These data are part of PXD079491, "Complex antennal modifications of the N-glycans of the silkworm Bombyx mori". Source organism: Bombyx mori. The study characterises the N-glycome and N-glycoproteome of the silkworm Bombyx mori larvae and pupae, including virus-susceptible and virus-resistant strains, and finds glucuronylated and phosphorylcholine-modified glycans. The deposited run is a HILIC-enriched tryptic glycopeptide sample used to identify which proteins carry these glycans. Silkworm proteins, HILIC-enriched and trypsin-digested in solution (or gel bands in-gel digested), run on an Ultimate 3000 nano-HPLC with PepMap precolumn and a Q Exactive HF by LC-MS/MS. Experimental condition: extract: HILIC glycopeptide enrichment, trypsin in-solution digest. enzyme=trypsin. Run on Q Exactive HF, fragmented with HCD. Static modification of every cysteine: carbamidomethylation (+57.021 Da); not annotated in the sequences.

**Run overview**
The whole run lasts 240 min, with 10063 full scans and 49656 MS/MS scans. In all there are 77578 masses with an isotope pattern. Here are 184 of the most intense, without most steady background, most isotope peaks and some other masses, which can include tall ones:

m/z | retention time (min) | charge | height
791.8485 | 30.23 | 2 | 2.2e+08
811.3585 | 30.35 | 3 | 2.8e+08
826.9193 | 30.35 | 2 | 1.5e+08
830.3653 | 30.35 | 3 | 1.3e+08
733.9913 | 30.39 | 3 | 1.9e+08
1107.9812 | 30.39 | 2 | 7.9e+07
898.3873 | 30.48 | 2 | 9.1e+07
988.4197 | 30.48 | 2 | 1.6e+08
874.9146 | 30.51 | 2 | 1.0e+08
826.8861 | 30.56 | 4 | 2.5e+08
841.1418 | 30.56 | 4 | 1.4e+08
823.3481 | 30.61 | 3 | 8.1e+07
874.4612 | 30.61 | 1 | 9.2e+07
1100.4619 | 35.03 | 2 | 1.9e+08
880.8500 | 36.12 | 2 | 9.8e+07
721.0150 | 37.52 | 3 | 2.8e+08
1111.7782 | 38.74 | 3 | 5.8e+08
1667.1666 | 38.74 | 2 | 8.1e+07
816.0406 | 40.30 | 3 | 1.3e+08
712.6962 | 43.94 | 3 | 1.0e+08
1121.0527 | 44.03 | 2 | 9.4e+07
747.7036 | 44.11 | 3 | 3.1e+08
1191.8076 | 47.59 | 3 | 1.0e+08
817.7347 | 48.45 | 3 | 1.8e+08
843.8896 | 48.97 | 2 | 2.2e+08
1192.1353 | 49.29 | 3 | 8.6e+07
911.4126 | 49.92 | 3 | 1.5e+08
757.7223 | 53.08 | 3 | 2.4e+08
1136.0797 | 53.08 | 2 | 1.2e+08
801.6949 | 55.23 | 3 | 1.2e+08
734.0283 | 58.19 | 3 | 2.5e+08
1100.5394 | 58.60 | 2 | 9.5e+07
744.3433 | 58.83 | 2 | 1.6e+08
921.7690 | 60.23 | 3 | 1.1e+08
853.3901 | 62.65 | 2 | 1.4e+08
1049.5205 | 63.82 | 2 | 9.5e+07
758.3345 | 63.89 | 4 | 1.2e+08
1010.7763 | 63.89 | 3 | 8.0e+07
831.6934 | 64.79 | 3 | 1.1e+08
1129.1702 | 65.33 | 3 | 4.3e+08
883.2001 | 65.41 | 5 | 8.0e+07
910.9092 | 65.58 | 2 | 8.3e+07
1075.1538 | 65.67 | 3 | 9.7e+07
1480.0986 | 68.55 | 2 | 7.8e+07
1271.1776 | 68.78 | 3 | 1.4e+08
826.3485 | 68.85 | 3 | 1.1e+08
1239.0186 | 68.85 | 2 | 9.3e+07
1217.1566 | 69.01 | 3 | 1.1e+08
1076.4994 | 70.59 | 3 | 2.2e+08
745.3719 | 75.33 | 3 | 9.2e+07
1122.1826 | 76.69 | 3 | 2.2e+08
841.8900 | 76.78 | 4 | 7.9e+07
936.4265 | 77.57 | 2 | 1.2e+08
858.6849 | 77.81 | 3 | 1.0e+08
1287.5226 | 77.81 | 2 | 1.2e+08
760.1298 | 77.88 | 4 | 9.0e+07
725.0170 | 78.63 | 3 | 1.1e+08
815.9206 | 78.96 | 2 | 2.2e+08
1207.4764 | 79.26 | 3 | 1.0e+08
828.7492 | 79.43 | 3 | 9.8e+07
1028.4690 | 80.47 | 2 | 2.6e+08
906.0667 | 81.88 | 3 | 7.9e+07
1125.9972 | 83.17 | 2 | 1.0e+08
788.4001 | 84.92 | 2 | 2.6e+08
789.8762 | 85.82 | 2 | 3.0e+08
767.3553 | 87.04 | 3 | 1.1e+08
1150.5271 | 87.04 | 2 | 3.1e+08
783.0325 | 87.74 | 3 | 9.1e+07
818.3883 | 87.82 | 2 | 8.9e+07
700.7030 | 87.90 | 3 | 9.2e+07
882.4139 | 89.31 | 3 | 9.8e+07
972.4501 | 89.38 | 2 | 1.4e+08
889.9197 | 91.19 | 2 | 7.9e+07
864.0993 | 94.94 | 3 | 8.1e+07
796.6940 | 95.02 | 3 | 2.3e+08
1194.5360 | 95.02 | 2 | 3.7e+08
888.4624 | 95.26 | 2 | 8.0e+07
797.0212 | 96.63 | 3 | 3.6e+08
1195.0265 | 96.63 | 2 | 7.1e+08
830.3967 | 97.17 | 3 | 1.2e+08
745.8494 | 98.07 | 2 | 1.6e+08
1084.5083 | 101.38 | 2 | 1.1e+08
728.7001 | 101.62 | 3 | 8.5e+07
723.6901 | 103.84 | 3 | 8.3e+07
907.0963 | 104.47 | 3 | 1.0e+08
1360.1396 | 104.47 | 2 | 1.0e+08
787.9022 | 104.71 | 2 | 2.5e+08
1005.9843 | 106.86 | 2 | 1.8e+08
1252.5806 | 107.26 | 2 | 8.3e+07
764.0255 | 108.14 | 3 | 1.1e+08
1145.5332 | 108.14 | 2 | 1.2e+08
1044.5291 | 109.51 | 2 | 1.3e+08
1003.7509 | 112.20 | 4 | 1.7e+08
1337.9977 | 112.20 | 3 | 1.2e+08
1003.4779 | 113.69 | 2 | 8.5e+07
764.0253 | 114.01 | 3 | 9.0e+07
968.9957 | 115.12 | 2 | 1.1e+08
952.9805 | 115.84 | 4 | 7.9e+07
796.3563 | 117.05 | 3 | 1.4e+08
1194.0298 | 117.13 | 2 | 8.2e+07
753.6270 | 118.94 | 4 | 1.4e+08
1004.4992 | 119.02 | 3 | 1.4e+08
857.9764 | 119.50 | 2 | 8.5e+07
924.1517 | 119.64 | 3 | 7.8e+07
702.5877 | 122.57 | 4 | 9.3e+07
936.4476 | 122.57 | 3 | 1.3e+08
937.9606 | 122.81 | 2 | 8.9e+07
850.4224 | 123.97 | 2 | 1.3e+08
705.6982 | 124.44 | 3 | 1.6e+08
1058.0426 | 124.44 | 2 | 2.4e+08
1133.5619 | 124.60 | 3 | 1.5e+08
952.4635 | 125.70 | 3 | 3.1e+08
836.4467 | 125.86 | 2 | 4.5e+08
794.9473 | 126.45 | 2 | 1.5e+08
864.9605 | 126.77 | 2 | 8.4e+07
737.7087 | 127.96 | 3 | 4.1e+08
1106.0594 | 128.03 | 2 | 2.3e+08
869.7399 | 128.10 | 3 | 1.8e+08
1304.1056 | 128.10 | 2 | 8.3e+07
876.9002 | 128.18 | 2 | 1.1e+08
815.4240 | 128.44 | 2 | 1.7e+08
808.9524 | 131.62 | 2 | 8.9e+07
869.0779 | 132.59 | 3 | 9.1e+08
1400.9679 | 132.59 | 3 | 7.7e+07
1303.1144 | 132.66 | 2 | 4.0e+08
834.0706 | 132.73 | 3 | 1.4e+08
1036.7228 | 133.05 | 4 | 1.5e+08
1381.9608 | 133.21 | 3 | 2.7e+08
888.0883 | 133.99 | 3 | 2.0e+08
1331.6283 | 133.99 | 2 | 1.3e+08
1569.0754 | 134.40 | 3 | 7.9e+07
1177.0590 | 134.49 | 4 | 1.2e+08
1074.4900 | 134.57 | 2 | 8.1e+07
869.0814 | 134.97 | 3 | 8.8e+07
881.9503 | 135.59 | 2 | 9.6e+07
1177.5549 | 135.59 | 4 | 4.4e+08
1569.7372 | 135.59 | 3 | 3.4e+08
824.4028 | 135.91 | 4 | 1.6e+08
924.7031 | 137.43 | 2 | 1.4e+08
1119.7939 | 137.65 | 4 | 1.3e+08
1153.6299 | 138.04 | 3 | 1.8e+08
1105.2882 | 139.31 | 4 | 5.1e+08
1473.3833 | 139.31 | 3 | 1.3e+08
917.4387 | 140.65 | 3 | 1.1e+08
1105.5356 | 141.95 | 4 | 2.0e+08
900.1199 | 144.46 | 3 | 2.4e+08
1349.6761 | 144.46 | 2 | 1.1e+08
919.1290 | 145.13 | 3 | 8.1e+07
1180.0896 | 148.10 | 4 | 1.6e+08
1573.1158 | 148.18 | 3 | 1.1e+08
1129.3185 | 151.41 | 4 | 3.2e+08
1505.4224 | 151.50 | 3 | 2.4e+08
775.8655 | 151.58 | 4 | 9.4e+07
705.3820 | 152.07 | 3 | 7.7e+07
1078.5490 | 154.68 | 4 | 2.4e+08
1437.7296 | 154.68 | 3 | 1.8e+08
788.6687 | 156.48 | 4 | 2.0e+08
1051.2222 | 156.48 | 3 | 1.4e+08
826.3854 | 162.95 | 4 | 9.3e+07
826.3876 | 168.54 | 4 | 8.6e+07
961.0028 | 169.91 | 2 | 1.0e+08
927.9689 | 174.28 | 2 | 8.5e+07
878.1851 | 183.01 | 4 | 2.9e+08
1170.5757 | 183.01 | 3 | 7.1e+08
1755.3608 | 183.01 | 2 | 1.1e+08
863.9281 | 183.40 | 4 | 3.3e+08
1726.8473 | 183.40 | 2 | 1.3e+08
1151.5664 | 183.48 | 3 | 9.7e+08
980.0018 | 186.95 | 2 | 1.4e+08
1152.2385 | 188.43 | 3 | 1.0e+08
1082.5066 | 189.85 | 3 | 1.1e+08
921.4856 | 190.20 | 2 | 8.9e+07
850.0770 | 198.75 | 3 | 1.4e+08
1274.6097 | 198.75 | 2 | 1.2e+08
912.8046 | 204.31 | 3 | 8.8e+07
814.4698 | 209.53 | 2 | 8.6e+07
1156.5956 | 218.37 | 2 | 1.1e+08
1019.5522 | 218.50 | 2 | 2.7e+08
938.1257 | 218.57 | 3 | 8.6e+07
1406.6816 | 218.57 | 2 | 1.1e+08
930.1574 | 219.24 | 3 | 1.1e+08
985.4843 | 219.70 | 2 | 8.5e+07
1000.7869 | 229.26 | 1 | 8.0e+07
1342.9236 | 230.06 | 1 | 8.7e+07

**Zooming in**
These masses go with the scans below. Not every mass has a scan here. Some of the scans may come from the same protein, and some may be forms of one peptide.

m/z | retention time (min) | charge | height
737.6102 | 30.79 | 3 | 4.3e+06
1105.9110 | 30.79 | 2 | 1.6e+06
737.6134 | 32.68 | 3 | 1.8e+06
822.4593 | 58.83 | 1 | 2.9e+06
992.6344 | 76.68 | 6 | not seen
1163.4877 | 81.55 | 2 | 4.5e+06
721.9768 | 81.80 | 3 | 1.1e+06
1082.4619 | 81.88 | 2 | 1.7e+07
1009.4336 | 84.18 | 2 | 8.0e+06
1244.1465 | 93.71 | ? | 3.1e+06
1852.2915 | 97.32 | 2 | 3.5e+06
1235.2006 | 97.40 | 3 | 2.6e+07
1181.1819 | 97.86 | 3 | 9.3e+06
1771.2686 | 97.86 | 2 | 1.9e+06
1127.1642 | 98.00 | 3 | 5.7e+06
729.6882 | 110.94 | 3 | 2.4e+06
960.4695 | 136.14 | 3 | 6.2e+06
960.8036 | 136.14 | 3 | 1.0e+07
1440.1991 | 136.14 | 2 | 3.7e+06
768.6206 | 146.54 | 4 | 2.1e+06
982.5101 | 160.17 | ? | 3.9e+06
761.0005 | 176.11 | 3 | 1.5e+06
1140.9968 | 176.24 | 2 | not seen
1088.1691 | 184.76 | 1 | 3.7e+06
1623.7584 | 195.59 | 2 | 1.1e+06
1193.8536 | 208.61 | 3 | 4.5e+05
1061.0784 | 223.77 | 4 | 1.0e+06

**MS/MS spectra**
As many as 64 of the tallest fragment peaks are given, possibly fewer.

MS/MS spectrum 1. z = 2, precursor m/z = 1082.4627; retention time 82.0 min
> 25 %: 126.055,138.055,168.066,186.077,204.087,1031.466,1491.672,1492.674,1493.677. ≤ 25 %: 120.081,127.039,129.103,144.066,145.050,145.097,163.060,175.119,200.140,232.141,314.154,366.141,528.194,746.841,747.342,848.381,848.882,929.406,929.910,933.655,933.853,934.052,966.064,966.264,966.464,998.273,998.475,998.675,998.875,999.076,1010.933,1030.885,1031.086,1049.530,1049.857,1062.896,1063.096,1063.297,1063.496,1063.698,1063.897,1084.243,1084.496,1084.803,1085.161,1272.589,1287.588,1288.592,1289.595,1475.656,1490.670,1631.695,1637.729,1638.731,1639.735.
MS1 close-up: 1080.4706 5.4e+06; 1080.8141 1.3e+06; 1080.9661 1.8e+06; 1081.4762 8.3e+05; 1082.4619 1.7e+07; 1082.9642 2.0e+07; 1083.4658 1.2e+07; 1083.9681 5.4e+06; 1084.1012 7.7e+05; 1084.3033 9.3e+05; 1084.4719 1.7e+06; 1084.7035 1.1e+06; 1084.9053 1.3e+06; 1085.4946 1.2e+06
Likeliest peptide: not identified

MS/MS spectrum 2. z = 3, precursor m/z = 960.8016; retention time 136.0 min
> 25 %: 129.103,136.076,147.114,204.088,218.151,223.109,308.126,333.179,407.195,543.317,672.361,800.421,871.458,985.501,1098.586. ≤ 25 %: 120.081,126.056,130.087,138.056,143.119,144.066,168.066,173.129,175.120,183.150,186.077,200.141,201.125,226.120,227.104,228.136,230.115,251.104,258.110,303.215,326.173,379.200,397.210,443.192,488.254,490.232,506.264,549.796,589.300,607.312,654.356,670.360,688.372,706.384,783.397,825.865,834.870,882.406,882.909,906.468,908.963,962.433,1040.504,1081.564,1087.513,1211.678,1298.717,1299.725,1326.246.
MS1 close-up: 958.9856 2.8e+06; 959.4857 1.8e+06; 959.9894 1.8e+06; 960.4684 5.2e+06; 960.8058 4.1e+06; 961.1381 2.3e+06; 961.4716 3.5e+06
Likeliest peptide: SYGVVTVAEDTSEENSIINAQEPIDAK with an M+1 precursor 0.98
Source protein: Cytosolic purine 5'-nucleotidase (A0A8R1WL78)
Labelled peaks: 129.103: y1-H2O, 130.087: y1-NH3, 136.076: immonium Y, 147.114: y1, 200.141: y2-H2O, 201.125: y2-NH3, 218.151: y2, 223.109: a2, 227.104: internal-EP, 228.136: internal-IN, 230.115: internal-QE-CO, 251.104: b2, 258.110: internal-QE, 308.126: b3, 326.173: internal-PID, 333.179: y3, 379.200: a4, 397.210: internal-PIDA, 407.195: b4, 443.192: internal-NAQE, 488.254: b5-H2O, 506.264: b5, 543.317: y5, 549.796: y10^2, 589.300: b6-H2O, 607.312: b6, 654.356: y6-H2O, 672.361: y6, 688.372: b7-H2O, 706.384: b7, 783.397: y7-NH3, 800.421: y7, 871.458: y8, 906.468: b9, 985.501: y9, 1081.564: y10-NH3, 1087.513: y20^2, 1098.586: y10, 1211.678: y11

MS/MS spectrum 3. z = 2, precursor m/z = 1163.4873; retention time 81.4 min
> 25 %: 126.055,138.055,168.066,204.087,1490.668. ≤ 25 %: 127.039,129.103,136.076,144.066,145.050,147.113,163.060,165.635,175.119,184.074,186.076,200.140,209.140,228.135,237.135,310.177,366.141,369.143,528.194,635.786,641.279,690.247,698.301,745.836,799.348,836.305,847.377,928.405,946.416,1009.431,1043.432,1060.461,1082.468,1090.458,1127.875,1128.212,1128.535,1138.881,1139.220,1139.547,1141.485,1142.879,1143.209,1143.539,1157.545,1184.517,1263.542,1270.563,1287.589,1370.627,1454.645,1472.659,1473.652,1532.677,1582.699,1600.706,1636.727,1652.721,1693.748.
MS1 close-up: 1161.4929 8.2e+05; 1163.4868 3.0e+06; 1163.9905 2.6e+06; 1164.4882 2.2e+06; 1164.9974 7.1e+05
Likeliest peptide: NLN(HexNAc2Hex3Fuc1)FTGSDEYK 0.90
Source protein: Carboxypeptidase (101740973, A0A8R1WLE0)
Labelled peaks: 129.103: y1-H2O, 136.076: immonium Y, 138.055: HexNAc fragment, 144.066: HexNAc fragment, 147.113: y1, 168.066: HexNAc-2H2O, 186.076: HexNAc-H2O, 200.140: a2, 204.087: HexNAc, 228.135: b2, 310.177: y2, 366.141: HexHexNAc, 528.194: Hex2HexNAc, 641.279: y5, 698.301: y6, 745.836: Y1^2, 799.348: y7, 847.377: Y2^2, 928.405: y8-H2O, 946.416: y8, 1009.431: Y4^2, 1043.432: y9-NH3, 1060.461: y9, 1090.458: Y5^2, 1141.485: b10, 1287.589: Y0, 1490.668: Y1, 1636.727: Y1+Fuc, 1693.748: Y2

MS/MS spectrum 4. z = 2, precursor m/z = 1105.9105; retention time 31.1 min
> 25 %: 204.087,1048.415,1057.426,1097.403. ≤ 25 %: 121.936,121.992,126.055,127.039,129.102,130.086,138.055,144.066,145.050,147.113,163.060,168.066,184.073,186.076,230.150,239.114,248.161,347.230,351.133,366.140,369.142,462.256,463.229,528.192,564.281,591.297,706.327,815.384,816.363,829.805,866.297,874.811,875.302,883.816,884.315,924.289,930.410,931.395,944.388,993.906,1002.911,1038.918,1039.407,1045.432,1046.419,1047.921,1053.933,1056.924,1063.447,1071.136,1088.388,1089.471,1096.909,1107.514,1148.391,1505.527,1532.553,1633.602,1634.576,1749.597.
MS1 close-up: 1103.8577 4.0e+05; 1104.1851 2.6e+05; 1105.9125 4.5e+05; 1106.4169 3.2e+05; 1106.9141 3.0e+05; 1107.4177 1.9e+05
Likeliest peptide: QLTHTHDDDCS(ph)DDEDVTK 0.98
Source protein: Cytosolic purine 5'-nucleotidase (A0A8R1WL78)
Labelled peaks: 129.102: y1-H2O, 130.086: y1-NH3, 147.113: y1, 230.150: y2-H2O, 239.114: internal-TH, 248.161: y2, 347.230: y3, 462.256: y4, 463.229: b4-NH3, 564.281: b5-NH3, 591.297: y5, 706.327: y6, 815.384: b7-H2O, 816.363: b7-NH3, 866.297: y14^2, 875.302: b14^2, 883.816: b15-H3PO4^2, 884.315: b15-H3PO4^2 13C, 924.289: b15-NH3^2, 930.410: b8-H2O, 931.395: b8-NH3, 1045.432: b9-H2O, 1046.419: b9-NH3, 1056.924: precursor-H3PO4^2, 1057.426: precursor-H3PO4^2 13C, 1063.447: b9, 1096.909: precursor-H2O^2, 1097.403: precursor-NH3^2, 1148.391: y9, 1505.527: b12, 1532.553: y13-H3PO4, 1633.602: y14-H3PO4, 1749.597: b14

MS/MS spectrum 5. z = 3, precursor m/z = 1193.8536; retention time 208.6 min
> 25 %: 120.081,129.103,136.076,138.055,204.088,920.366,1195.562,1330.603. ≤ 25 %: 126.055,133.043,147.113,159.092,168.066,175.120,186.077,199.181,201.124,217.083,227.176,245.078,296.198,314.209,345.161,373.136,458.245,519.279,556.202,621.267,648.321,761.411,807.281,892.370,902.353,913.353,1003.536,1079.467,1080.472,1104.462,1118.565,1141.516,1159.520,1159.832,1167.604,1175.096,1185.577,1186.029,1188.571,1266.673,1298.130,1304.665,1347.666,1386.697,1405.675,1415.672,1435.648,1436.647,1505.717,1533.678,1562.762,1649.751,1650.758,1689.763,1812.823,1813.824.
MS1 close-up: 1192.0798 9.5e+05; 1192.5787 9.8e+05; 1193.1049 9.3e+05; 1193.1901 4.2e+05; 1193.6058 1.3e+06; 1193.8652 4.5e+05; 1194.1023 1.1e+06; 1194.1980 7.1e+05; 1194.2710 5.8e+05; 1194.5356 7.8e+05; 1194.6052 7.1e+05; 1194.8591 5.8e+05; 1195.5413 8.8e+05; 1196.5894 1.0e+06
Likeliest peptide: DEQFDDGIPNNDDLEDWEQSVDEILEDEKK 0.90
Source protein: C2H2-type domain-containing protein (101736594, A0A8R2ALU7)
Labelled peaks: 120.081: immonium F, 129.103: y1-H2O, 147.113: y1, 159.092: immonium W, 217.083: a2, 245.078: b2, 373.136: b3, 519.279: y4, 556.202: internal-PNNDD, 648.321: y5, 761.411: y6, 807.281: b7, 892.370: a8, 902.353: b8-H2O, 920.366: b8, 1003.536: y8, 1118.565: y9, 1159.520: y19-NH3^2, 1304.665: y11, 1330.603: y22^2

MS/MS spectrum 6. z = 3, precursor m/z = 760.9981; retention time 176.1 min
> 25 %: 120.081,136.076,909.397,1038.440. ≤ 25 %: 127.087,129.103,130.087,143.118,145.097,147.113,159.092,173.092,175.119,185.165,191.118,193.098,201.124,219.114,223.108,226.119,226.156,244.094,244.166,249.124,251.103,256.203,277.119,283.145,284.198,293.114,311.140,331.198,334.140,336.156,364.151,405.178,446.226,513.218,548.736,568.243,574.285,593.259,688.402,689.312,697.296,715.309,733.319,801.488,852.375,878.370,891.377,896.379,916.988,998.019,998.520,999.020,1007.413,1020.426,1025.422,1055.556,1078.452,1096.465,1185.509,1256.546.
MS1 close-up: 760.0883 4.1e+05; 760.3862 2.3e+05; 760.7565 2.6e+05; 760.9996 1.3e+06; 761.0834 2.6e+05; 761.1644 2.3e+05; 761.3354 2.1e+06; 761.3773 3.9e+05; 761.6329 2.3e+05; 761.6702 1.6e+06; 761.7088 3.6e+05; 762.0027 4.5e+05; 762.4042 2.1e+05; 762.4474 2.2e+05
Likeliest peptide: TAYSYFYEAFEGYDGADSPK 0.99
Source protein: PCI domain-containing protein (101735320, A0A8R2G7Z2)
Labelled peaks: 120.081: immonium F, 129.103: y1-H2O, 130.087: y1-NH3, 136.076: immonium Y, 145.097: a2, 147.113: y1, 173.092: b2, 191.118: internal-AF-CO, 219.114: internal-AF, 223.108: internal-YS-CO, 226.156: y2-H2O, 244.094: internal-DGA, 244.166: y2, 249.124: internal-FE-CO, 251.103: internal-YS, 277.119: internal-FE, 283.145: internal-YF-CO, 293.114: internal-YE, 311.140: internal-YF, 331.198: y3, 334.140: internal-FEG, 336.156: b3, 364.151: internal-YEA, 405.178: b4-H2O, 446.226: y4, 568.243: b5-H2O, 574.285: y6, 593.259: y11^2, 689.312: y7, 715.309: b6-H2O, 733.319: b6, 852.375: y8, 878.370: b7-H2O, 896.379: b7, 909.397: y9, 1007.413: b8-H2O, 1020.426: y10-H2O, 1025.422: b8, 1038.440: y10, 1078.452: b9-H2O, 1096.465: b9, 1185.509: y11, 1256.546: y12

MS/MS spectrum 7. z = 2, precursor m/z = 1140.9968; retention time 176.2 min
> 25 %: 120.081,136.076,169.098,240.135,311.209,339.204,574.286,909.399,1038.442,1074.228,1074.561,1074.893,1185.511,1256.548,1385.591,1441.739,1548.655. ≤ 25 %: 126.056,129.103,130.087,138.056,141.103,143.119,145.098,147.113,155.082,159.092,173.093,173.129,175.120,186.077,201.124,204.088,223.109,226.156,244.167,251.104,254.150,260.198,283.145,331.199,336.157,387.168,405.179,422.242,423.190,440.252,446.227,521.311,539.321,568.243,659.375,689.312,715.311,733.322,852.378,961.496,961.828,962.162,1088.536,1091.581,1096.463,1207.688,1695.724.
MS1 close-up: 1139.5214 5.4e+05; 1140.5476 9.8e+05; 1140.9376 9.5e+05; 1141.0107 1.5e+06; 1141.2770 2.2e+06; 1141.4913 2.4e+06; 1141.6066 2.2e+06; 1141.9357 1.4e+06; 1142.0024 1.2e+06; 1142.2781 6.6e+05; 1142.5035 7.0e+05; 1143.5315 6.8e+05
Same neutral mass as scan 6, in a different charge state and at about the same time. Recurring here: scan 6's y4, y6, y7, y8, y9, y10, y11 and y12.
Likeliest peptide: TAYSYFYEAFEGYDGADSPK 0.99
Source protein: PCI domain-containing protein (101735320, A0A8R2G7Z2)
Labelled peaks: 120.081: immonium F, 129.103: y1-H2O, 130.087: y1-NH3, 136.076: immonium Y, 145.098: a2, 147.113: y1, 155.082: b2-H2O, 173.093: b2, 223.109: internal-YS-CO, 226.156: y2-H2O, 244.167: y2, 251.104: internal-YS, 331.199: y3, 336.157: b3, 405.179: b4-H2O, 423.190: b4, 446.227: y4, 568.243: b5-H2O, 574.286: y6, 689.312: y7, 715.311: b6-H2O, 733.322: b6, 852.378: y8, 909.399: y9, 1038.442: y10, 1096.463: b9, 1185.511: y11, 1256.548: y12, 1385.591: y13, 1548.655: y14, 1695.724: y15
Likely also present: TVPAAVPGVTFLSGGQSEEEASVHLNAINAVDLK, 3+, precursor 1140.94. Ions: 201.124: b2, 260.198: y2, 440.252: b5, 539.321: b6, 659.375: y6, 1207.688: y11

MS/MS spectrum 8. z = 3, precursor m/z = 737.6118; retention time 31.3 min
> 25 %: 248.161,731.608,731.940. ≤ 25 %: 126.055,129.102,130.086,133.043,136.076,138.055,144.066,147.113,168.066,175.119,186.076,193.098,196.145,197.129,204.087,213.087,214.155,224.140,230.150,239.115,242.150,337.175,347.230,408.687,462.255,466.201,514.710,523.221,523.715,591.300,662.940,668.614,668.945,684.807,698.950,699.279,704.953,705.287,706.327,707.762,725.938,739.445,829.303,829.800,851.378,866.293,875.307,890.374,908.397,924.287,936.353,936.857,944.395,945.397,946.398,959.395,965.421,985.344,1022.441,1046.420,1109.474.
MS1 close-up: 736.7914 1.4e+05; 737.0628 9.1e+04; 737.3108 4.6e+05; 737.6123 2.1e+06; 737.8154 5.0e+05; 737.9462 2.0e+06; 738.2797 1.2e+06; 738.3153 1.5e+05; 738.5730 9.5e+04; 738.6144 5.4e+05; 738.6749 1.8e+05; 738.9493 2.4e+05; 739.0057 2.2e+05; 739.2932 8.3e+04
Likeliest peptide: QLTHTHDDDCS(ph)DDEDVTK 0.50; QLTHT(ph)HDDDCSDDEDVTK 0.40; QLT(ph)HTHDDDCSDDEDVTK 0.05
The site of the modification is ambiguous.
Source protein: Cytosolic purine 5'-nucleotidase (A0A8R1WL78)
Labelled peaks for the first candidate: 129.102: y1-H2O, 130.086: y1-NH3, 133.043: immonium C(cam), 147.113: y1, 214.155: a2, 224.140: b2-H2O, 230.150: y2-H2O, 239.115: internal-TH, 242.150: b2, 248.161: y2, 347.230: y3, 408.687: b7-NH3^2, 462.255: y4, 466.201: b8-NH3^2, 523.221: b9-H2O^2, 523.715: b9-NH3^2, 591.300: y5, 704.953: precursor-H3PO4^3, 705.287: precursor-H3PO4^3 13C, 706.327: y6, 731.608: precursor-H2O^3, 731.940: precursor-NH3^3, 866.293: y14^2, 890.374: y8-H3PO4, 924.287: b15-NH3^2, 936.353: y16-H3PO4^2, 936.857: y16-H3PO4^2 13C, 985.344: y16^2, 1046.420: b9-NH3

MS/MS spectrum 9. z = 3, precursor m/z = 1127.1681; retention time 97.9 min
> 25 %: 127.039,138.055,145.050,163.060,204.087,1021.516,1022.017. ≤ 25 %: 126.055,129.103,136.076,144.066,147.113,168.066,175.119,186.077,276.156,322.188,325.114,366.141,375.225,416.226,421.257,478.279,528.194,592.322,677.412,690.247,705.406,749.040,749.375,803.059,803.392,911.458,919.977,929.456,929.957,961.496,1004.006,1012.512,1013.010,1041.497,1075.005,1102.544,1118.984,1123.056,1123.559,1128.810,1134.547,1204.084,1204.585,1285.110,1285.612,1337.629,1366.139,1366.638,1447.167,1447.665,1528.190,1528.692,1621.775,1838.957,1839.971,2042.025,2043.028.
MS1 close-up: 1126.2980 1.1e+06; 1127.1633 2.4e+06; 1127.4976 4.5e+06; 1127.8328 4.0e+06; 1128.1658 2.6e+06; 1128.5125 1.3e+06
Likeliest peptide: AIHVGNLPFNN(HexNAc2Hex7)GTEVEK 0.90
Source protein: Carboxypeptidase (101740973, A0A8R1WLE0)
Labelled peaks: 129.103: y1-H2O, 138.055: HexNAc fragment, 144.066: HexNAc fragment, 147.113: y1, 168.066: HexNAc-2H2O, 186.077: HexNAc-H2O, 204.087: HexNAc, 276.156: y2, 322.188: b3, 366.141: HexHexNAc, 375.225: y3, 421.257: b4, 478.279: b5, 528.194: Hex2HexNAc, 592.322: b6, 677.412: a7, 705.406: b7, 749.040: Y2^3, 749.375: Y2^3 13C, 803.059: Y3^3, 803.392: Y3^3 13C, 919.977: Y0^2, 1021.516: Y1^2, 1022.017: Y1^2 13C, 1123.056: Y2^2, 1123.559: Y2^2 13C, 1134.547: y10, 1204.084: Y3^2, 1204.585: Y3^2 13C, 1285.110: Y4^2, 1285.612: Y4^2 13C, 1366.139: Y5^2, 1366.638: Y5^2 13C, 1838.957: Y0, 1839.971: Y0 13C, 2042.025: Y1, 2043.028: Y1 13C

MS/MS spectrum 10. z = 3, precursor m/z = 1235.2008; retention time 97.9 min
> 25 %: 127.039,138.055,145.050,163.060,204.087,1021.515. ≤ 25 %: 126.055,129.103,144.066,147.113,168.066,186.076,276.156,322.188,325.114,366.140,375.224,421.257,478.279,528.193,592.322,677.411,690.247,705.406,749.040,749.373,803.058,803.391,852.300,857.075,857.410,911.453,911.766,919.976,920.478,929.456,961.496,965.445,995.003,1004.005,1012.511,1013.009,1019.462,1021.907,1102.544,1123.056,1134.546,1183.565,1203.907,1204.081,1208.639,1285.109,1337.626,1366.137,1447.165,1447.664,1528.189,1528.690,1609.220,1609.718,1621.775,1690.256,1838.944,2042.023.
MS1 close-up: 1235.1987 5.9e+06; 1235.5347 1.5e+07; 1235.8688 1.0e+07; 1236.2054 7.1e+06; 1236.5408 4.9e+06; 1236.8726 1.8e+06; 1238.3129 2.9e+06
Likeliest peptide: AIHVGNLPFNN(HexNAc2Hex9)GTEVEK 0.90
Source protein: Carboxypeptidase (101740973, A0A8R1WLE0)
Labelled peaks: 129.103: y1-H2O, 138.055: HexNAc fragment, 144.066: HexNAc fragment, 147.113: y1, 168.066: HexNAc-2H2O, 186.076: HexNAc-H2O, 204.087: HexNAc, 276.156: y2, 322.188: b3, 366.140: HexHexNAc, 375.224: y3, 421.257: b4, 478.279: b5, 528.193: Hex2HexNAc, 592.322: b6, 677.411: a7, 705.406: b7, 749.040: Y2^3, 749.373: Y2^3 13C, 803.058: Y3^3, 803.391: Y3^3 13C, 857.075: Y4^3, 857.410: Y4^3 13C, 919.976: Y0^2, 920.478: Y0^2 13C, 1021.515: Y1^2, 1123.056: Y2^2, 1134.546: y10, 1204.081: Y3^2, 1285.109: Y4^2, 1366.137: Y5^2, 1838.944: Y0, 2042.023: Y1

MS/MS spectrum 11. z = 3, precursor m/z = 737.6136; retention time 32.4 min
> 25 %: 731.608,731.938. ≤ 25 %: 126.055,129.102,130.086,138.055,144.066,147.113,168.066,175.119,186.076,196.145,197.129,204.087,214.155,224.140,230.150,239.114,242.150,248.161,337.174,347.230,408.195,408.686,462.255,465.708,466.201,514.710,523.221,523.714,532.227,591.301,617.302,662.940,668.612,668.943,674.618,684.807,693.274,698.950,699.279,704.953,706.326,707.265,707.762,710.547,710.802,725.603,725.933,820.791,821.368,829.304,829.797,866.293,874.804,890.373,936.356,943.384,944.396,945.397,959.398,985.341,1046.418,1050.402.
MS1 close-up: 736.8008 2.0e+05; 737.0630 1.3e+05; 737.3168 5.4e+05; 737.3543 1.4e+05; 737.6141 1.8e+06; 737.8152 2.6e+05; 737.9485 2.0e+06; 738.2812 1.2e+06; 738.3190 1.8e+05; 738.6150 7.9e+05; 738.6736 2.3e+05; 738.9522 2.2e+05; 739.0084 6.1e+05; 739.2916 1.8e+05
The same neutral mass as scan 4, at another charge. Recurring here: that scan's y1, y2, y3, y4, y5, y6 and y14^2.
Likeliest peptide: QLTHTHDDDCS(ph)DDEDVTK 0.65; QLTHT(ph)HDDDCSDDEDVTK 0.25; QLT(ph)HTHDDDCSDDEDVTK 0.05
The site of the modification is ambiguous.
Source protein: Cytosolic purine 5'-nucleotidase (A0A8R1WL78)
Labelled peaks for the first candidate: 129.102: y1-H2O, 130.086: y1-NH3, 147.113: y1, 214.155: a2, 224.140: b2-H2O, 230.150: y2-H2O, 239.114: internal-TH, 242.150: b2, 248.161: y2, 347.230: y3, 408.195: b7-H2O^2, 408.686: b7-NH3^2, 462.255: y4, 465.708: b8-H2O^2, 466.201: b8-NH3^2, 523.221: b9-H2O^2, 523.714: b9-NH3^2, 532.227: b9^2, 591.301: y5, 704.953: precursor-H3PO4^3, 706.326: y6, 731.608: precursor-H2O^3, 731.938: precursor-NH3^3, 866.293: y14^2, 890.373: y8-H3PO4, 936.356: y16-H3PO4^2, 985.341: y16^2, 1046.418: b9-NH3, 1050.402: y9-H3PO4

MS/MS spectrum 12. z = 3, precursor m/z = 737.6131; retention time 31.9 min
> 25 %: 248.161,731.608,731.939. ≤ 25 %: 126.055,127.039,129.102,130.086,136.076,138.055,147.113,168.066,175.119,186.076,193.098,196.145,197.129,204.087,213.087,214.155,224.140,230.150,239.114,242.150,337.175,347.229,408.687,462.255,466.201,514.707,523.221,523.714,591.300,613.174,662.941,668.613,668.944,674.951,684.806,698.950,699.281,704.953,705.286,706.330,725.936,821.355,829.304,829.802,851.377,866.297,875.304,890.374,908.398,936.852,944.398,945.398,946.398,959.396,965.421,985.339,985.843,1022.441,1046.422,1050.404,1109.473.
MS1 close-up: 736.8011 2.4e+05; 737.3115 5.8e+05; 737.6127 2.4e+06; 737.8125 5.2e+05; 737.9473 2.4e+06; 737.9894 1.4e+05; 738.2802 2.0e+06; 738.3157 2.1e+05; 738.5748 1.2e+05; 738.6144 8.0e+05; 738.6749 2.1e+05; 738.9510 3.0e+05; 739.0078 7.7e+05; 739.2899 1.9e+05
Same neutral mass as scan 4, at another charge. The peaks in common include scan 4's y1, y2, y3, y4, y5, y6 and y14^2.
Likeliest peptide: QLTHTHDDDCS(ph)DDEDVTK 0.70; QLTHT(ph)HDDDCSDDEDVTK 0.20; QLT(ph)HTHDDDCSDDEDVTK 0.05
The site of the modification is ambiguous.
Source protein: Cytosolic purine 5'-nucleotidase (A0A8R1WL78)
Labelled peaks for the first candidate: 129.102: y1-H2O, 130.086: y1-NH3, 147.113: y1, 214.155: a2, 224.140: b2-H2O, 230.150: y2-H2O, 239.114: internal-TH, 242.150: b2, 248.161: y2, 347.229: y3, 408.687: b7-NH3^2, 462.255: y4, 466.201: b8-NH3^2, 523.221: b9-H2O^2, 523.714: b9-NH3^2, 591.300: y5, 704.953: precursor-H3PO4^3, 705.286: precursor-H3PO4^3 13C, 706.330: y6, 731.608: precursor-H2O^3, 731.939: precursor-NH3^3, 821.355: y7, 866.297: y14^2, 890.374: y8-H3PO4, 985.339: y16^2, 985.843: y16^2 13C, 1046.422: b9-NH3, 1050.404: y9-H3PO4

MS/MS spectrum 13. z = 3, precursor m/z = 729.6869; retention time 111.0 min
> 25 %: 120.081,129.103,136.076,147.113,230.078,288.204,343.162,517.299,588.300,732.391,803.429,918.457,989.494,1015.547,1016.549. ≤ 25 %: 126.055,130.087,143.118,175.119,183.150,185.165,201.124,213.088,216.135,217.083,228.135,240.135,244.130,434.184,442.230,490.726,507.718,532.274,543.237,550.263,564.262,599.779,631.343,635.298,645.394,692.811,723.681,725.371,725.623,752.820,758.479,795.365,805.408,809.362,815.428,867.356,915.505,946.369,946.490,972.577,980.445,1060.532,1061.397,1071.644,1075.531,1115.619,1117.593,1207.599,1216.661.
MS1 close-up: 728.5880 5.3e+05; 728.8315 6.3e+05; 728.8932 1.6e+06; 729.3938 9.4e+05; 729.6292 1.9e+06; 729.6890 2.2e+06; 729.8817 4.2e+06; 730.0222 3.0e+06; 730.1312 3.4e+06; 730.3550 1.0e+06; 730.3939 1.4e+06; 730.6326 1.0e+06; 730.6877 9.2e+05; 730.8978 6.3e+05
Likeliest peptide: LPDGSSHSAQFAADATVEDLR 0.99
Source protein: UBX domain-containing protein 4 (A0A8R2M2T8)
Labelled peaks: 120.081: immonium F, 175.119: y1, 183.150: a2, 288.204: y2, 490.726: b10^2, 532.274: y4, 564.262: b11^2, 599.779: b12^2, 631.343: y5, 635.298: b13^2, 692.811: b14^2, 723.681: precursor-H2O^3, 732.391: y6, 803.429: y7, 918.457: y8, 980.445: b10, 989.494: y9, 1060.532: y10, 1207.599: y11
Likely also present: KEAEEEDDDKSEVIVQVDVLKPSSVK, 4+, precursor 729.63. Ions: 147.113: y1, 517.299: y5, 645.394: y6, 758.479: y7, 946.369: b8, 972.577: y9, 1061.397: b9, 1071.644: y10

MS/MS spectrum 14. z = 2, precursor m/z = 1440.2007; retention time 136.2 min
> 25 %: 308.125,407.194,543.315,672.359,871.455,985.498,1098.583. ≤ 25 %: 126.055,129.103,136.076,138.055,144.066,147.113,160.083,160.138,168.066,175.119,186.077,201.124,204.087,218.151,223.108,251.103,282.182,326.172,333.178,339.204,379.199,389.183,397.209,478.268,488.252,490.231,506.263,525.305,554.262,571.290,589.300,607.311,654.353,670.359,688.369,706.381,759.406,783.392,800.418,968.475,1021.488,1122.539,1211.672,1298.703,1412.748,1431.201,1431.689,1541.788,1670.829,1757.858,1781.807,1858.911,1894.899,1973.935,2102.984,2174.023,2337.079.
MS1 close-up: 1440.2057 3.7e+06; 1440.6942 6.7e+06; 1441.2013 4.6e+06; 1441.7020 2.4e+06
Likeliest peptide: SYGVVTVAEDTSEENSIINAQEPIDAK 0.99
Source protein: Cytosolic purine 5'-nucleotidase (A0A8R1WL78)
Labelled peaks: 129.103: y1-H2O, 136.076: immonium Y, 147.113: y1, 201.124: y2-NH3, 218.151: y2, 223.108: a2, 251.103: b2, 308.125: b3, 326.172: internal-PID, 333.178: y3, 379.199: a4, 389.183: b4-H2O, 397.209: internal-PIDA, 407.194: b4, 478.268: a5, 488.252: b5-H2O, 506.263: b5, 525.305: y5-H2O, 543.315: y5, 589.300: b6-H2O, 607.311: b6, 654.353: y6-H2O, 672.359: y6, 688.369: b7-H2O, 706.381: b7, 759.406: b8-H2O, 783.392: y7-NH3, 800.418: y7, 871.455: y8, 968.475: y9-NH3, 985.498: y9, 1021.488: b10, 1098.583: y10, 1122.539: b11, 1211.672: y11, 1298.703: y12, 1412.748: y13, 1431.201: precursor-H2O^2, 1431.689: precursor-NH3^2, 1541.788: y14, 1670.829: y15, 1757.858: y16, 1781.807: b17, 1858.911: y17, 1894.899: b18, 1973.935: y18, 2102.984: y19, 2174.023: y20, 2337.079: b22

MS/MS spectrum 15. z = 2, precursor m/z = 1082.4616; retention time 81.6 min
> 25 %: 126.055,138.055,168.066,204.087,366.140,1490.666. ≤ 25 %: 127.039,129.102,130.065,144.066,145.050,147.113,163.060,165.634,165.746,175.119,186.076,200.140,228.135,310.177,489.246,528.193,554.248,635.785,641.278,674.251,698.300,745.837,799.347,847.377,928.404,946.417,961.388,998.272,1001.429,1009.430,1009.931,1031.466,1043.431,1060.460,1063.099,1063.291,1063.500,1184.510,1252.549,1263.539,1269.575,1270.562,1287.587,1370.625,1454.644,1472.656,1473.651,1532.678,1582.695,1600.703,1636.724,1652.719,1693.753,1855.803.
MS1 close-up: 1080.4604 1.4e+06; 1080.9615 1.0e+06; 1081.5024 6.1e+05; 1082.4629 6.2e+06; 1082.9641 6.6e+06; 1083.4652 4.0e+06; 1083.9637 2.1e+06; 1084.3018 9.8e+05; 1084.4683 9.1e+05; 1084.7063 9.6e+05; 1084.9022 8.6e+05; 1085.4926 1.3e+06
Likeliest peptide: NLN(HexNAc2Hex2Fuc1)FTGSDEYK 0.90
Source protein: Carboxypeptidase (101740973, A0A8R1WLE0)
Labelled peaks: 129.102: y1-H2O, 138.055: HexNAc fragment, 144.066: HexNAc fragment, 147.113: y1, 168.066: HexNAc-2H2O, 186.076: HexNAc-H2O, 200.140: a2, 204.087: HexNAc, 228.135: b2, 310.177: y2, 366.140: HexHexNAc, 489.246: b4, 528.193: Hex2HexNAc, 554.248: y4, 641.278: y5, 698.300: y6, 745.837: Y1^2, 799.347: y7, 847.377: Y2^2, 928.404: y8-H2O, 946.417: y8, 961.388: b9-NH3, 1009.430: Y4^2, 1009.931: Y4^2 13C, 1043.431: y9-NH3, 1060.460: y9, 1287.587: Y0, 1490.666: Y1, 1636.724: Y1+Fuc, 1693.753: Y2, 1855.803: Y3

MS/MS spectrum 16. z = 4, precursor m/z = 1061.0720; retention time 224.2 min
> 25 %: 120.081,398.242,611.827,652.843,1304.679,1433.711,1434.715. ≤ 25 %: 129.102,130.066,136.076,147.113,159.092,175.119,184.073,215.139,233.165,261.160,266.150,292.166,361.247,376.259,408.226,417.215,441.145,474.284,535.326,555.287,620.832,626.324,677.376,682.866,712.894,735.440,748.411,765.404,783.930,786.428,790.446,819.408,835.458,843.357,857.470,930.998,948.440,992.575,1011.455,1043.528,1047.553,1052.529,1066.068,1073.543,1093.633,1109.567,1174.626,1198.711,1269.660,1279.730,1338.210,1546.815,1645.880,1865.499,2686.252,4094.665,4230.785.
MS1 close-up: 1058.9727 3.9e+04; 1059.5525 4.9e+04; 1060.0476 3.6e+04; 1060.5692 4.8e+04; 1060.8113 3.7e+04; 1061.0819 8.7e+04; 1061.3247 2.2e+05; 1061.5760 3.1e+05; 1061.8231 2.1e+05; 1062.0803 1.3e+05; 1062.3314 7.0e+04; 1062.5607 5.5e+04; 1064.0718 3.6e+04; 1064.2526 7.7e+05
Likeliest peptide: AAPPAPALTSSFASLLAFFSSLFSTLVLEPSQQVYQWIR 0.90
Source protein: UBX domain-containing protein 4 (A0A8R2M2T8)
Labelled peaks: 120.081: immonium F, 136.076: immonium Y, 159.092: immonium W, 175.119: y1, 266.150: internal-APP, 408.226: b5, 474.284: y3, 652.843: y10^2, 765.404: y5, 790.446: b9, 1047.553: y17^2, 1269.660: b14, 1304.679: y10, 1338.210: y22^2, 1433.711: y11, 1434.715: y11 13C, 1546.815: y12, 1645.880: y13

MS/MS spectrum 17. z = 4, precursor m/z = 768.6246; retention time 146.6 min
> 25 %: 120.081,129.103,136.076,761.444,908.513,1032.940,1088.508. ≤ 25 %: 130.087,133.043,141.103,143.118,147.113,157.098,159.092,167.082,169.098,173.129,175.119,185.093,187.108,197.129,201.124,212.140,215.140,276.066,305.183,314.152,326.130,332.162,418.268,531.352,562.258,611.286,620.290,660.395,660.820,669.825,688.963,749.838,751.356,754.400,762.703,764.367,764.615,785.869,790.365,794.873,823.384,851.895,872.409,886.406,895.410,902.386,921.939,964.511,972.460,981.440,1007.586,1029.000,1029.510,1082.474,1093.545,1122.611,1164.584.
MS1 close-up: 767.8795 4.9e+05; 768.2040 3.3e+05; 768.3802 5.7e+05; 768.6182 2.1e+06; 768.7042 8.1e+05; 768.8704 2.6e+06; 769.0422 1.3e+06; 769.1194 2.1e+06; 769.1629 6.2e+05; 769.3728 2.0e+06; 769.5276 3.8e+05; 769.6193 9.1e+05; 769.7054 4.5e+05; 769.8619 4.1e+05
Likeliest peptide: MGHHVGPLHEGSVYSGGSCDVFTELISAK 0.99
Source protein: Cytosolic purine 5'-nucleotidase (A0A8R1WL78)
Labelled peaks: 120.081: immonium F, 129.103: y1-H2O, 130.087: y1-NH3, 133.043: immonium C(cam), 136.076: immonium Y, 147.113: y1, 157.098: internal-VG, 169.098: internal-SV-H2O, 187.108: internal-SV, 201.124: y2-NH3, 276.066: internal-CD, 305.183: y3, 326.130: b3, 418.268: y4, 531.352: y5, 562.258: b5, 611.286: b12-H2O^2, 620.290: b12^2, 660.395: y6, 660.820: b13-H2O^2, 669.825: b13^2, 688.963: b20^3, 751.356: b14^2, 761.444: y7, 764.367: precursor-NH3^4, 764.615: precursor-NH3^4 13C, 794.873: b15^2, 823.384: b16^2, 851.895: b17^2, 886.406: b18-H2O^2, 895.410: b18^2, 908.513: y8, 1007.586: y9, 1032.940: b20^2, 1082.474: b21^2, 1122.611: y10

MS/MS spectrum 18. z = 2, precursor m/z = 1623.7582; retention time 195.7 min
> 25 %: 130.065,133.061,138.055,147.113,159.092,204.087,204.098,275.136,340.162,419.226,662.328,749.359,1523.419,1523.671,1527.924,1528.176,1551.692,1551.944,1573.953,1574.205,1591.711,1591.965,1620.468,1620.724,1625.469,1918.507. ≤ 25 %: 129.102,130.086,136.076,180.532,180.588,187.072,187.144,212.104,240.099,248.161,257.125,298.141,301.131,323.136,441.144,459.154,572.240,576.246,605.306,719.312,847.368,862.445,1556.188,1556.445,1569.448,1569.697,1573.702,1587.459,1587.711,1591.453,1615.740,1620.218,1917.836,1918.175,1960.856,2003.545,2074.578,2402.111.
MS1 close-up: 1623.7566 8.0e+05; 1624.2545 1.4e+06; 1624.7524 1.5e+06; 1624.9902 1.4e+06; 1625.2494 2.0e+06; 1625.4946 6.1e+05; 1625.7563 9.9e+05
Likeliest peptide: no reliable match

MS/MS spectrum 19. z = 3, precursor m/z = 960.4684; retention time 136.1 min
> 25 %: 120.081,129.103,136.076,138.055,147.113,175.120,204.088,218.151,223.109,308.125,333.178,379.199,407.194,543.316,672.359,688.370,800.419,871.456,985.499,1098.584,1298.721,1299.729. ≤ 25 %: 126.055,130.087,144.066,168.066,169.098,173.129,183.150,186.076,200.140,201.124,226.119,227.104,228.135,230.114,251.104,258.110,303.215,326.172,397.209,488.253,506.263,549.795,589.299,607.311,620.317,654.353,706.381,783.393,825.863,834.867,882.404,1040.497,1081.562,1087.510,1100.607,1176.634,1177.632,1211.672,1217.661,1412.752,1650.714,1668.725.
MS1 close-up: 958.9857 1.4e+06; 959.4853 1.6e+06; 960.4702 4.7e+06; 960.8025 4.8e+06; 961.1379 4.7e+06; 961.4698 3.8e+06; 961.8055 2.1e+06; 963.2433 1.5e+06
The same neutral mass as scan 14, at another charge and at about the same time. Recurring here: scan 14's y5, y6, y7, y8, y9, y10, y11 and y13.
Likeliest peptide: SYGVVTVAEDTSEENSIINAQEPIDAK 0.99
Source protein: Cytosolic purine 5'-nucleotidase (A0A8R1WL78)
Labelled peaks: 129.103: y1-H2O, 130.087: y1-NH3, 136.076: immonium Y, 147.113: y1, 200.140: y2-H2O, 201.124: y2-NH3, 218.151: y2, 223.109: a2, 227.104: internal-EP, 228.135: internal-IN, 230.114: internal-QE-CO, 251.104: b2, 258.110: internal-QE, 308.125: b3, 326.172: internal-PID, 333.178: y3, 379.199: a4, 397.209: internal-PIDA, 407.194: b4, 488.253: b5-H2O, 506.263: b5, 543.316: y5, 549.795: y10^2, 589.299: b6-H2O, 607.311: b6, 654.353: y6-H2O, 672.359: y6, 688.370: b7-H2O, 706.381: b7, 783.393: y7-NH3, 800.419: y7, 871.456: y8, 985.499: y9, 1081.562: y10-NH3, 1087.510: y20^2, 1098.584: y10, 1211.672: y11, 1412.752: y13, 1650.714: b16-H2O, 1668.725: b16

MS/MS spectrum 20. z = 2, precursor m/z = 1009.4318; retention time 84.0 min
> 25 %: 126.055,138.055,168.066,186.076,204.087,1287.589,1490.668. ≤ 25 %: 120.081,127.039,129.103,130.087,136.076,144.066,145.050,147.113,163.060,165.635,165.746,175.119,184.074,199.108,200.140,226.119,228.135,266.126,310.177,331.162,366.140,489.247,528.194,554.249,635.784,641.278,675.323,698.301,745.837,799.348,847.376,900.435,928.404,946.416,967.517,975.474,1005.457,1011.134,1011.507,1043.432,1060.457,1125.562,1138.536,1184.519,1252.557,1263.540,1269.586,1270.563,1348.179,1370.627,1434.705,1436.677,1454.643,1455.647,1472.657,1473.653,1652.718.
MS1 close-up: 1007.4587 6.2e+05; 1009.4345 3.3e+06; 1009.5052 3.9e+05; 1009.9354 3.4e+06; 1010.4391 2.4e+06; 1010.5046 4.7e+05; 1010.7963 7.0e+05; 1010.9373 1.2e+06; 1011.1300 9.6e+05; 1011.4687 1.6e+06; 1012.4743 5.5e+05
Likeliest peptide: NLN(HexNAc2Hex2)FTGSDEYK 0.90
Source protein: Carboxypeptidase (101740973, A0A8R1WLE0)
Labelled peaks: 120.081: immonium F, 129.103: y1-H2O, 130.087: y1-NH3, 136.076: immonium Y, 138.055: HexNAc fragment, 144.066: HexNAc fragment, 147.113: y1, 168.066: HexNAc-2H2O, 186.076: HexNAc-H2O, 200.140: a2, 204.087: HexNAc, 228.135: b2, 310.177: y2, 366.140: HexHexNAc, 489.247: b4, 528.194: Hex2HexNAc, 554.249: y4, 641.278: y5, 698.301: y6, 745.837: Y1^2, 799.348: y7, 847.376: Y2^2, 928.404: y8-H2O, 946.416: y8, 1043.432: y9-NH3, 1060.457: y9, 1287.589: Y0, 1490.668: Y1

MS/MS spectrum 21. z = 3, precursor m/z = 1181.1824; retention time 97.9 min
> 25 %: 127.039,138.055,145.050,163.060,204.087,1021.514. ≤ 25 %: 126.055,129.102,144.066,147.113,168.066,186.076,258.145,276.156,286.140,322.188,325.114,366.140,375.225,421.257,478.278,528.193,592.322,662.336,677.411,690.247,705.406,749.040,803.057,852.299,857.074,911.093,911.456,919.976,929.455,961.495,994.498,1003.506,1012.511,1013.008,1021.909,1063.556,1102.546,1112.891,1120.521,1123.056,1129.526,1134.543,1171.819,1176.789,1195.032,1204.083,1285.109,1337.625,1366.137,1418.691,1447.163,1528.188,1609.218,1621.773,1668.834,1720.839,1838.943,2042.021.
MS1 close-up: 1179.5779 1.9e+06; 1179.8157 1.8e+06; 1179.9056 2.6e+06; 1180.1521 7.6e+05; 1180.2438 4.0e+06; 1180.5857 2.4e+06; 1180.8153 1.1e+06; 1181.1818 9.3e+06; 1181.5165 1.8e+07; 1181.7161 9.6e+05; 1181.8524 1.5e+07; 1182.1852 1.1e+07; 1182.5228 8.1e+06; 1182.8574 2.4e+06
Likeliest peptide: AIHVGNLPFNN(HexNAc2Hex8)GTEVEK 0.90
Source protein: Carboxypeptidase (101740973, A0A8R1WLE0)
Labelled peaks: 129.102: y1-H2O, 138.055: HexNAc fragment, 144.066: HexNAc fragment, 147.113: y1, 168.066: HexNAc-2H2O, 186.076: HexNAc-H2O, 204.087: HexNAc, 258.145: y2-H2O, 276.156: y2, 322.188: b3, 366.140: HexHexNAc, 375.225: y3, 421.257: b4, 478.278: b5, 528.193: Hex2HexNAc, 592.322: b6, 662.336: y6, 677.411: a7, 705.406: b7, 749.040: Y2^3, 803.057: Y3^3, 857.074: Y4^3, 911.093: Y5^3, 919.976: Y0^2, 1021.514: Y1^2, 1123.056: Y2^2, 1134.543: y10, 1204.083: Y3^2, 1285.109: Y4^2, 1366.137: Y5^2, 1418.691: y13, 1838.943: Y0, 2042.021: Y1

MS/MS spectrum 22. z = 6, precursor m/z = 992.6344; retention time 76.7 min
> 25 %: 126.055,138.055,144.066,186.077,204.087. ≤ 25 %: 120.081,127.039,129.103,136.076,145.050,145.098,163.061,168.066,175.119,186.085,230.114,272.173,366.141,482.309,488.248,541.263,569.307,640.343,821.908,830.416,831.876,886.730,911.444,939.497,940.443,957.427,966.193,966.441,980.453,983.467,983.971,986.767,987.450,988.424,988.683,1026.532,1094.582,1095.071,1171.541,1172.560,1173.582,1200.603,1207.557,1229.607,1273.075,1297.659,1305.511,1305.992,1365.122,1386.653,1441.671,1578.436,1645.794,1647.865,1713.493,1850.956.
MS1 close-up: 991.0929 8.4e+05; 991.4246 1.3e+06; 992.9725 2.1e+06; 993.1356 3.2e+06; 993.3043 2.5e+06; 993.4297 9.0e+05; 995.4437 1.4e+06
Likeliest peptide: unassigned

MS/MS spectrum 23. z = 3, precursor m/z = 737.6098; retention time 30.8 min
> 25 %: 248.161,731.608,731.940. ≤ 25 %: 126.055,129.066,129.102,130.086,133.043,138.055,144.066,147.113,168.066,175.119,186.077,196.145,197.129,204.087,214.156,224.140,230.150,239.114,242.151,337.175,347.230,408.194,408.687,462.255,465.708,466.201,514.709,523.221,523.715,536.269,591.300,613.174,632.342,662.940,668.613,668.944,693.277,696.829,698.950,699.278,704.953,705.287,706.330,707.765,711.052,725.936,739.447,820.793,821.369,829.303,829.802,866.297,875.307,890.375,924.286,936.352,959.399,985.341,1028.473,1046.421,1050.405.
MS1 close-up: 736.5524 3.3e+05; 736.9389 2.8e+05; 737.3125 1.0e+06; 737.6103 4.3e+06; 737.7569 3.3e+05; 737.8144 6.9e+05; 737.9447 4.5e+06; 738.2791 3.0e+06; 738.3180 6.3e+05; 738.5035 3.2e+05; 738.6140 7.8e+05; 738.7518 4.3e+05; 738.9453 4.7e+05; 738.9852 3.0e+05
Likeliest peptide: QLTHT(ph)HDDDCSDDEDVTK 0.45; QLTHTHDDDCS(ph)DDEDVTK 0.35; QLT(ph)HTHDDDCSDDEDVTK 0.15
The site of the modification is ambiguous.
Source protein: Cytosolic purine 5'-nucleotidase (A0A8R1WL78)
Labelled peaks for the first candidate: 129.102: y1-H2O, 130.086: y1-NH3, 133.043: immonium C(cam), 147.113: y1, 214.156: a2, 224.140: b2-H2O, 230.150: y2-H2O, 239.114: internal-TH, 242.151: b2, 248.161: y2, 347.230: y3, 408.194: b7-H3PO4^2, 462.255: y4, 465.708: b8-H3PO4^2, 523.221: b9-H3PO4^2, 591.300: y5, 704.953: precursor-H3PO4^3, 705.287: precursor-H3PO4^3 13C, 706.330: y6, 731.608: precursor-H2O^3, 731.940: precursor-NH3^3, 866.297: y14^2, 890.375: y8-H2O, 924.286: b15-NH3^2, 936.352: y16-H3PO4^2, 985.341: y16^2, 1050.405: y9-H2O

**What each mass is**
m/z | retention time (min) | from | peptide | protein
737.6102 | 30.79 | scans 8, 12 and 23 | QLTHTHDDDCS(ph)DDEDVTK (site uncertain) | Cytosolic purine 5'-nucleotidase (A0A8R1WL78)
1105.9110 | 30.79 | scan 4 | QLTHTHDDDCS(ph)DDEDVTK | Cytosolic purine 5'-nucleotidase (A0A8R1WL78)
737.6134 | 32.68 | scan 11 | QLTHTHDDDCS(ph)DDEDVTK (site uncertain) | Cytosolic purine 5'-nucleotidase (A0A8R1WL78)
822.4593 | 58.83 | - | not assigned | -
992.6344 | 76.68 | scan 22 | not assigned | -
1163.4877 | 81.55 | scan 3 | NLN(HexNAc2Hex3Fuc1)FTGSDEYK | Carboxypeptidase (A0A8R1WLE0)
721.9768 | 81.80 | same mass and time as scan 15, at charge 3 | NLN(HexNAc2Hex2Fuc1)FTGSDEYK | Carboxypeptidase (A0A8R1WLE0)
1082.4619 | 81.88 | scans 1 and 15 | NLN(HexNAc2Hex2Fuc1)FTGSDEYK | Carboxypeptidase (A0A8R1WLE0)
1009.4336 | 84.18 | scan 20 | NLN(HexNAc2Hex2)FTGSDEYK | Carboxypeptidase (A0A8R1WLE0)
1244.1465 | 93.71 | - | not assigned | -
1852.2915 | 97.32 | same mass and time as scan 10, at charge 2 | AIHVGNLPFNN(HexNAc2Hex9)GTEVEK | Carboxypeptidase (A0A8R1WLE0)
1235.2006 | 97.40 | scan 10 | AIHVGNLPFNN(HexNAc2Hex9)GTEVEK | Carboxypeptidase (A0A8R1WLE0)
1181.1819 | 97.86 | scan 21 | AIHVGNLPFNN(HexNAc2Hex8)GTEVEK | Carboxypeptidase (A0A8R1WLE0)
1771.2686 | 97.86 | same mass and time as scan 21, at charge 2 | AIHVGNLPFNN(HexNAc2Hex8)GTEVEK | Carboxypeptidase (A0A8R1WLE0)
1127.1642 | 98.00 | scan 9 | AIHVGNLPFNN(HexNAc2Hex7)GTEVEK | Carboxypeptidase (A0A8R1WLE0)
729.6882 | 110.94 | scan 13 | LPDGSSHSAQFAADATVEDLR | UBX domain-containing protein 4 (A0A8R2M2T8)
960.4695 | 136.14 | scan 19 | SYGVVTVAEDTSEENSIINAQEPIDAK | Cytosolic purine 5'-nucleotidase (A0A8R1WL78)
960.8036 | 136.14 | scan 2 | SYGVVTVAEDTSEENSIINAQEPIDAK with an M+1 precursor | Cytosolic purine 5'-nucleotidase (A0A8R1WL78)
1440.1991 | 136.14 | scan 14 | SYGVVTVAEDTSEENSIINAQEPIDAK | Cytosolic purine 5'-nucleotidase (A0A8R1WL78)
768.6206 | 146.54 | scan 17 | MGHHVGPLHEGSVYSGGSCDVFTELISAK | Cytosolic purine 5'-nucleotidase (A0A8R1WL78)
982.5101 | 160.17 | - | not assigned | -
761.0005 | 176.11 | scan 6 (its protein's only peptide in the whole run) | TAYSYFYEAFEGYDGADSPK | PCI domain-containing protein (A0A8R2G7Z2) (rests on one peptide)
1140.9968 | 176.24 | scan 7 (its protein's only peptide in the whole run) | TAYSYFYEAFEGYDGADSPK | PCI domain-containing protein (A0A8R2G7Z2) (rests on one peptide)
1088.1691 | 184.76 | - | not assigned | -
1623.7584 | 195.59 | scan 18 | not assigned | -
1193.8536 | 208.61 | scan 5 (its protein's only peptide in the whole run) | DEQFDDGIPNNDDLEDWEQSVDEILEDEKK | C2H2-type domain-containing protein (A0A8R2ALU7) (rests on one peptide)
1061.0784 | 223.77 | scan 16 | AAPPAPALTSSFASLLAFFSSLFSTLVLEPSQQVYQWIR | UBX domain-containing protein 4 (A0A8R2M2T8)

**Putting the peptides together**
- Scans 2, 4, 8, 11, 12, 14, 17, 19 and 23: 3 peptides of Cytosolic purine 5'-nucleotidase (A0A8R1WL78). These scans cover residues 371-399, 571-597 and 612-629 of its 634 residues.
- Scans 3, 9, 10, 15, 20 and 21: 2 peptides of Carboxypeptidase (101740973, A0A8R1WLE0). These scans cover residues 335-351 and 396-406 of its 475 residues.
- Scans 13 and 16: 2 peptides of UBX domain-containing protein 4 (A0A8R2M2T8). These scans cover residues 325-345 and 395-433 of its 488 residues.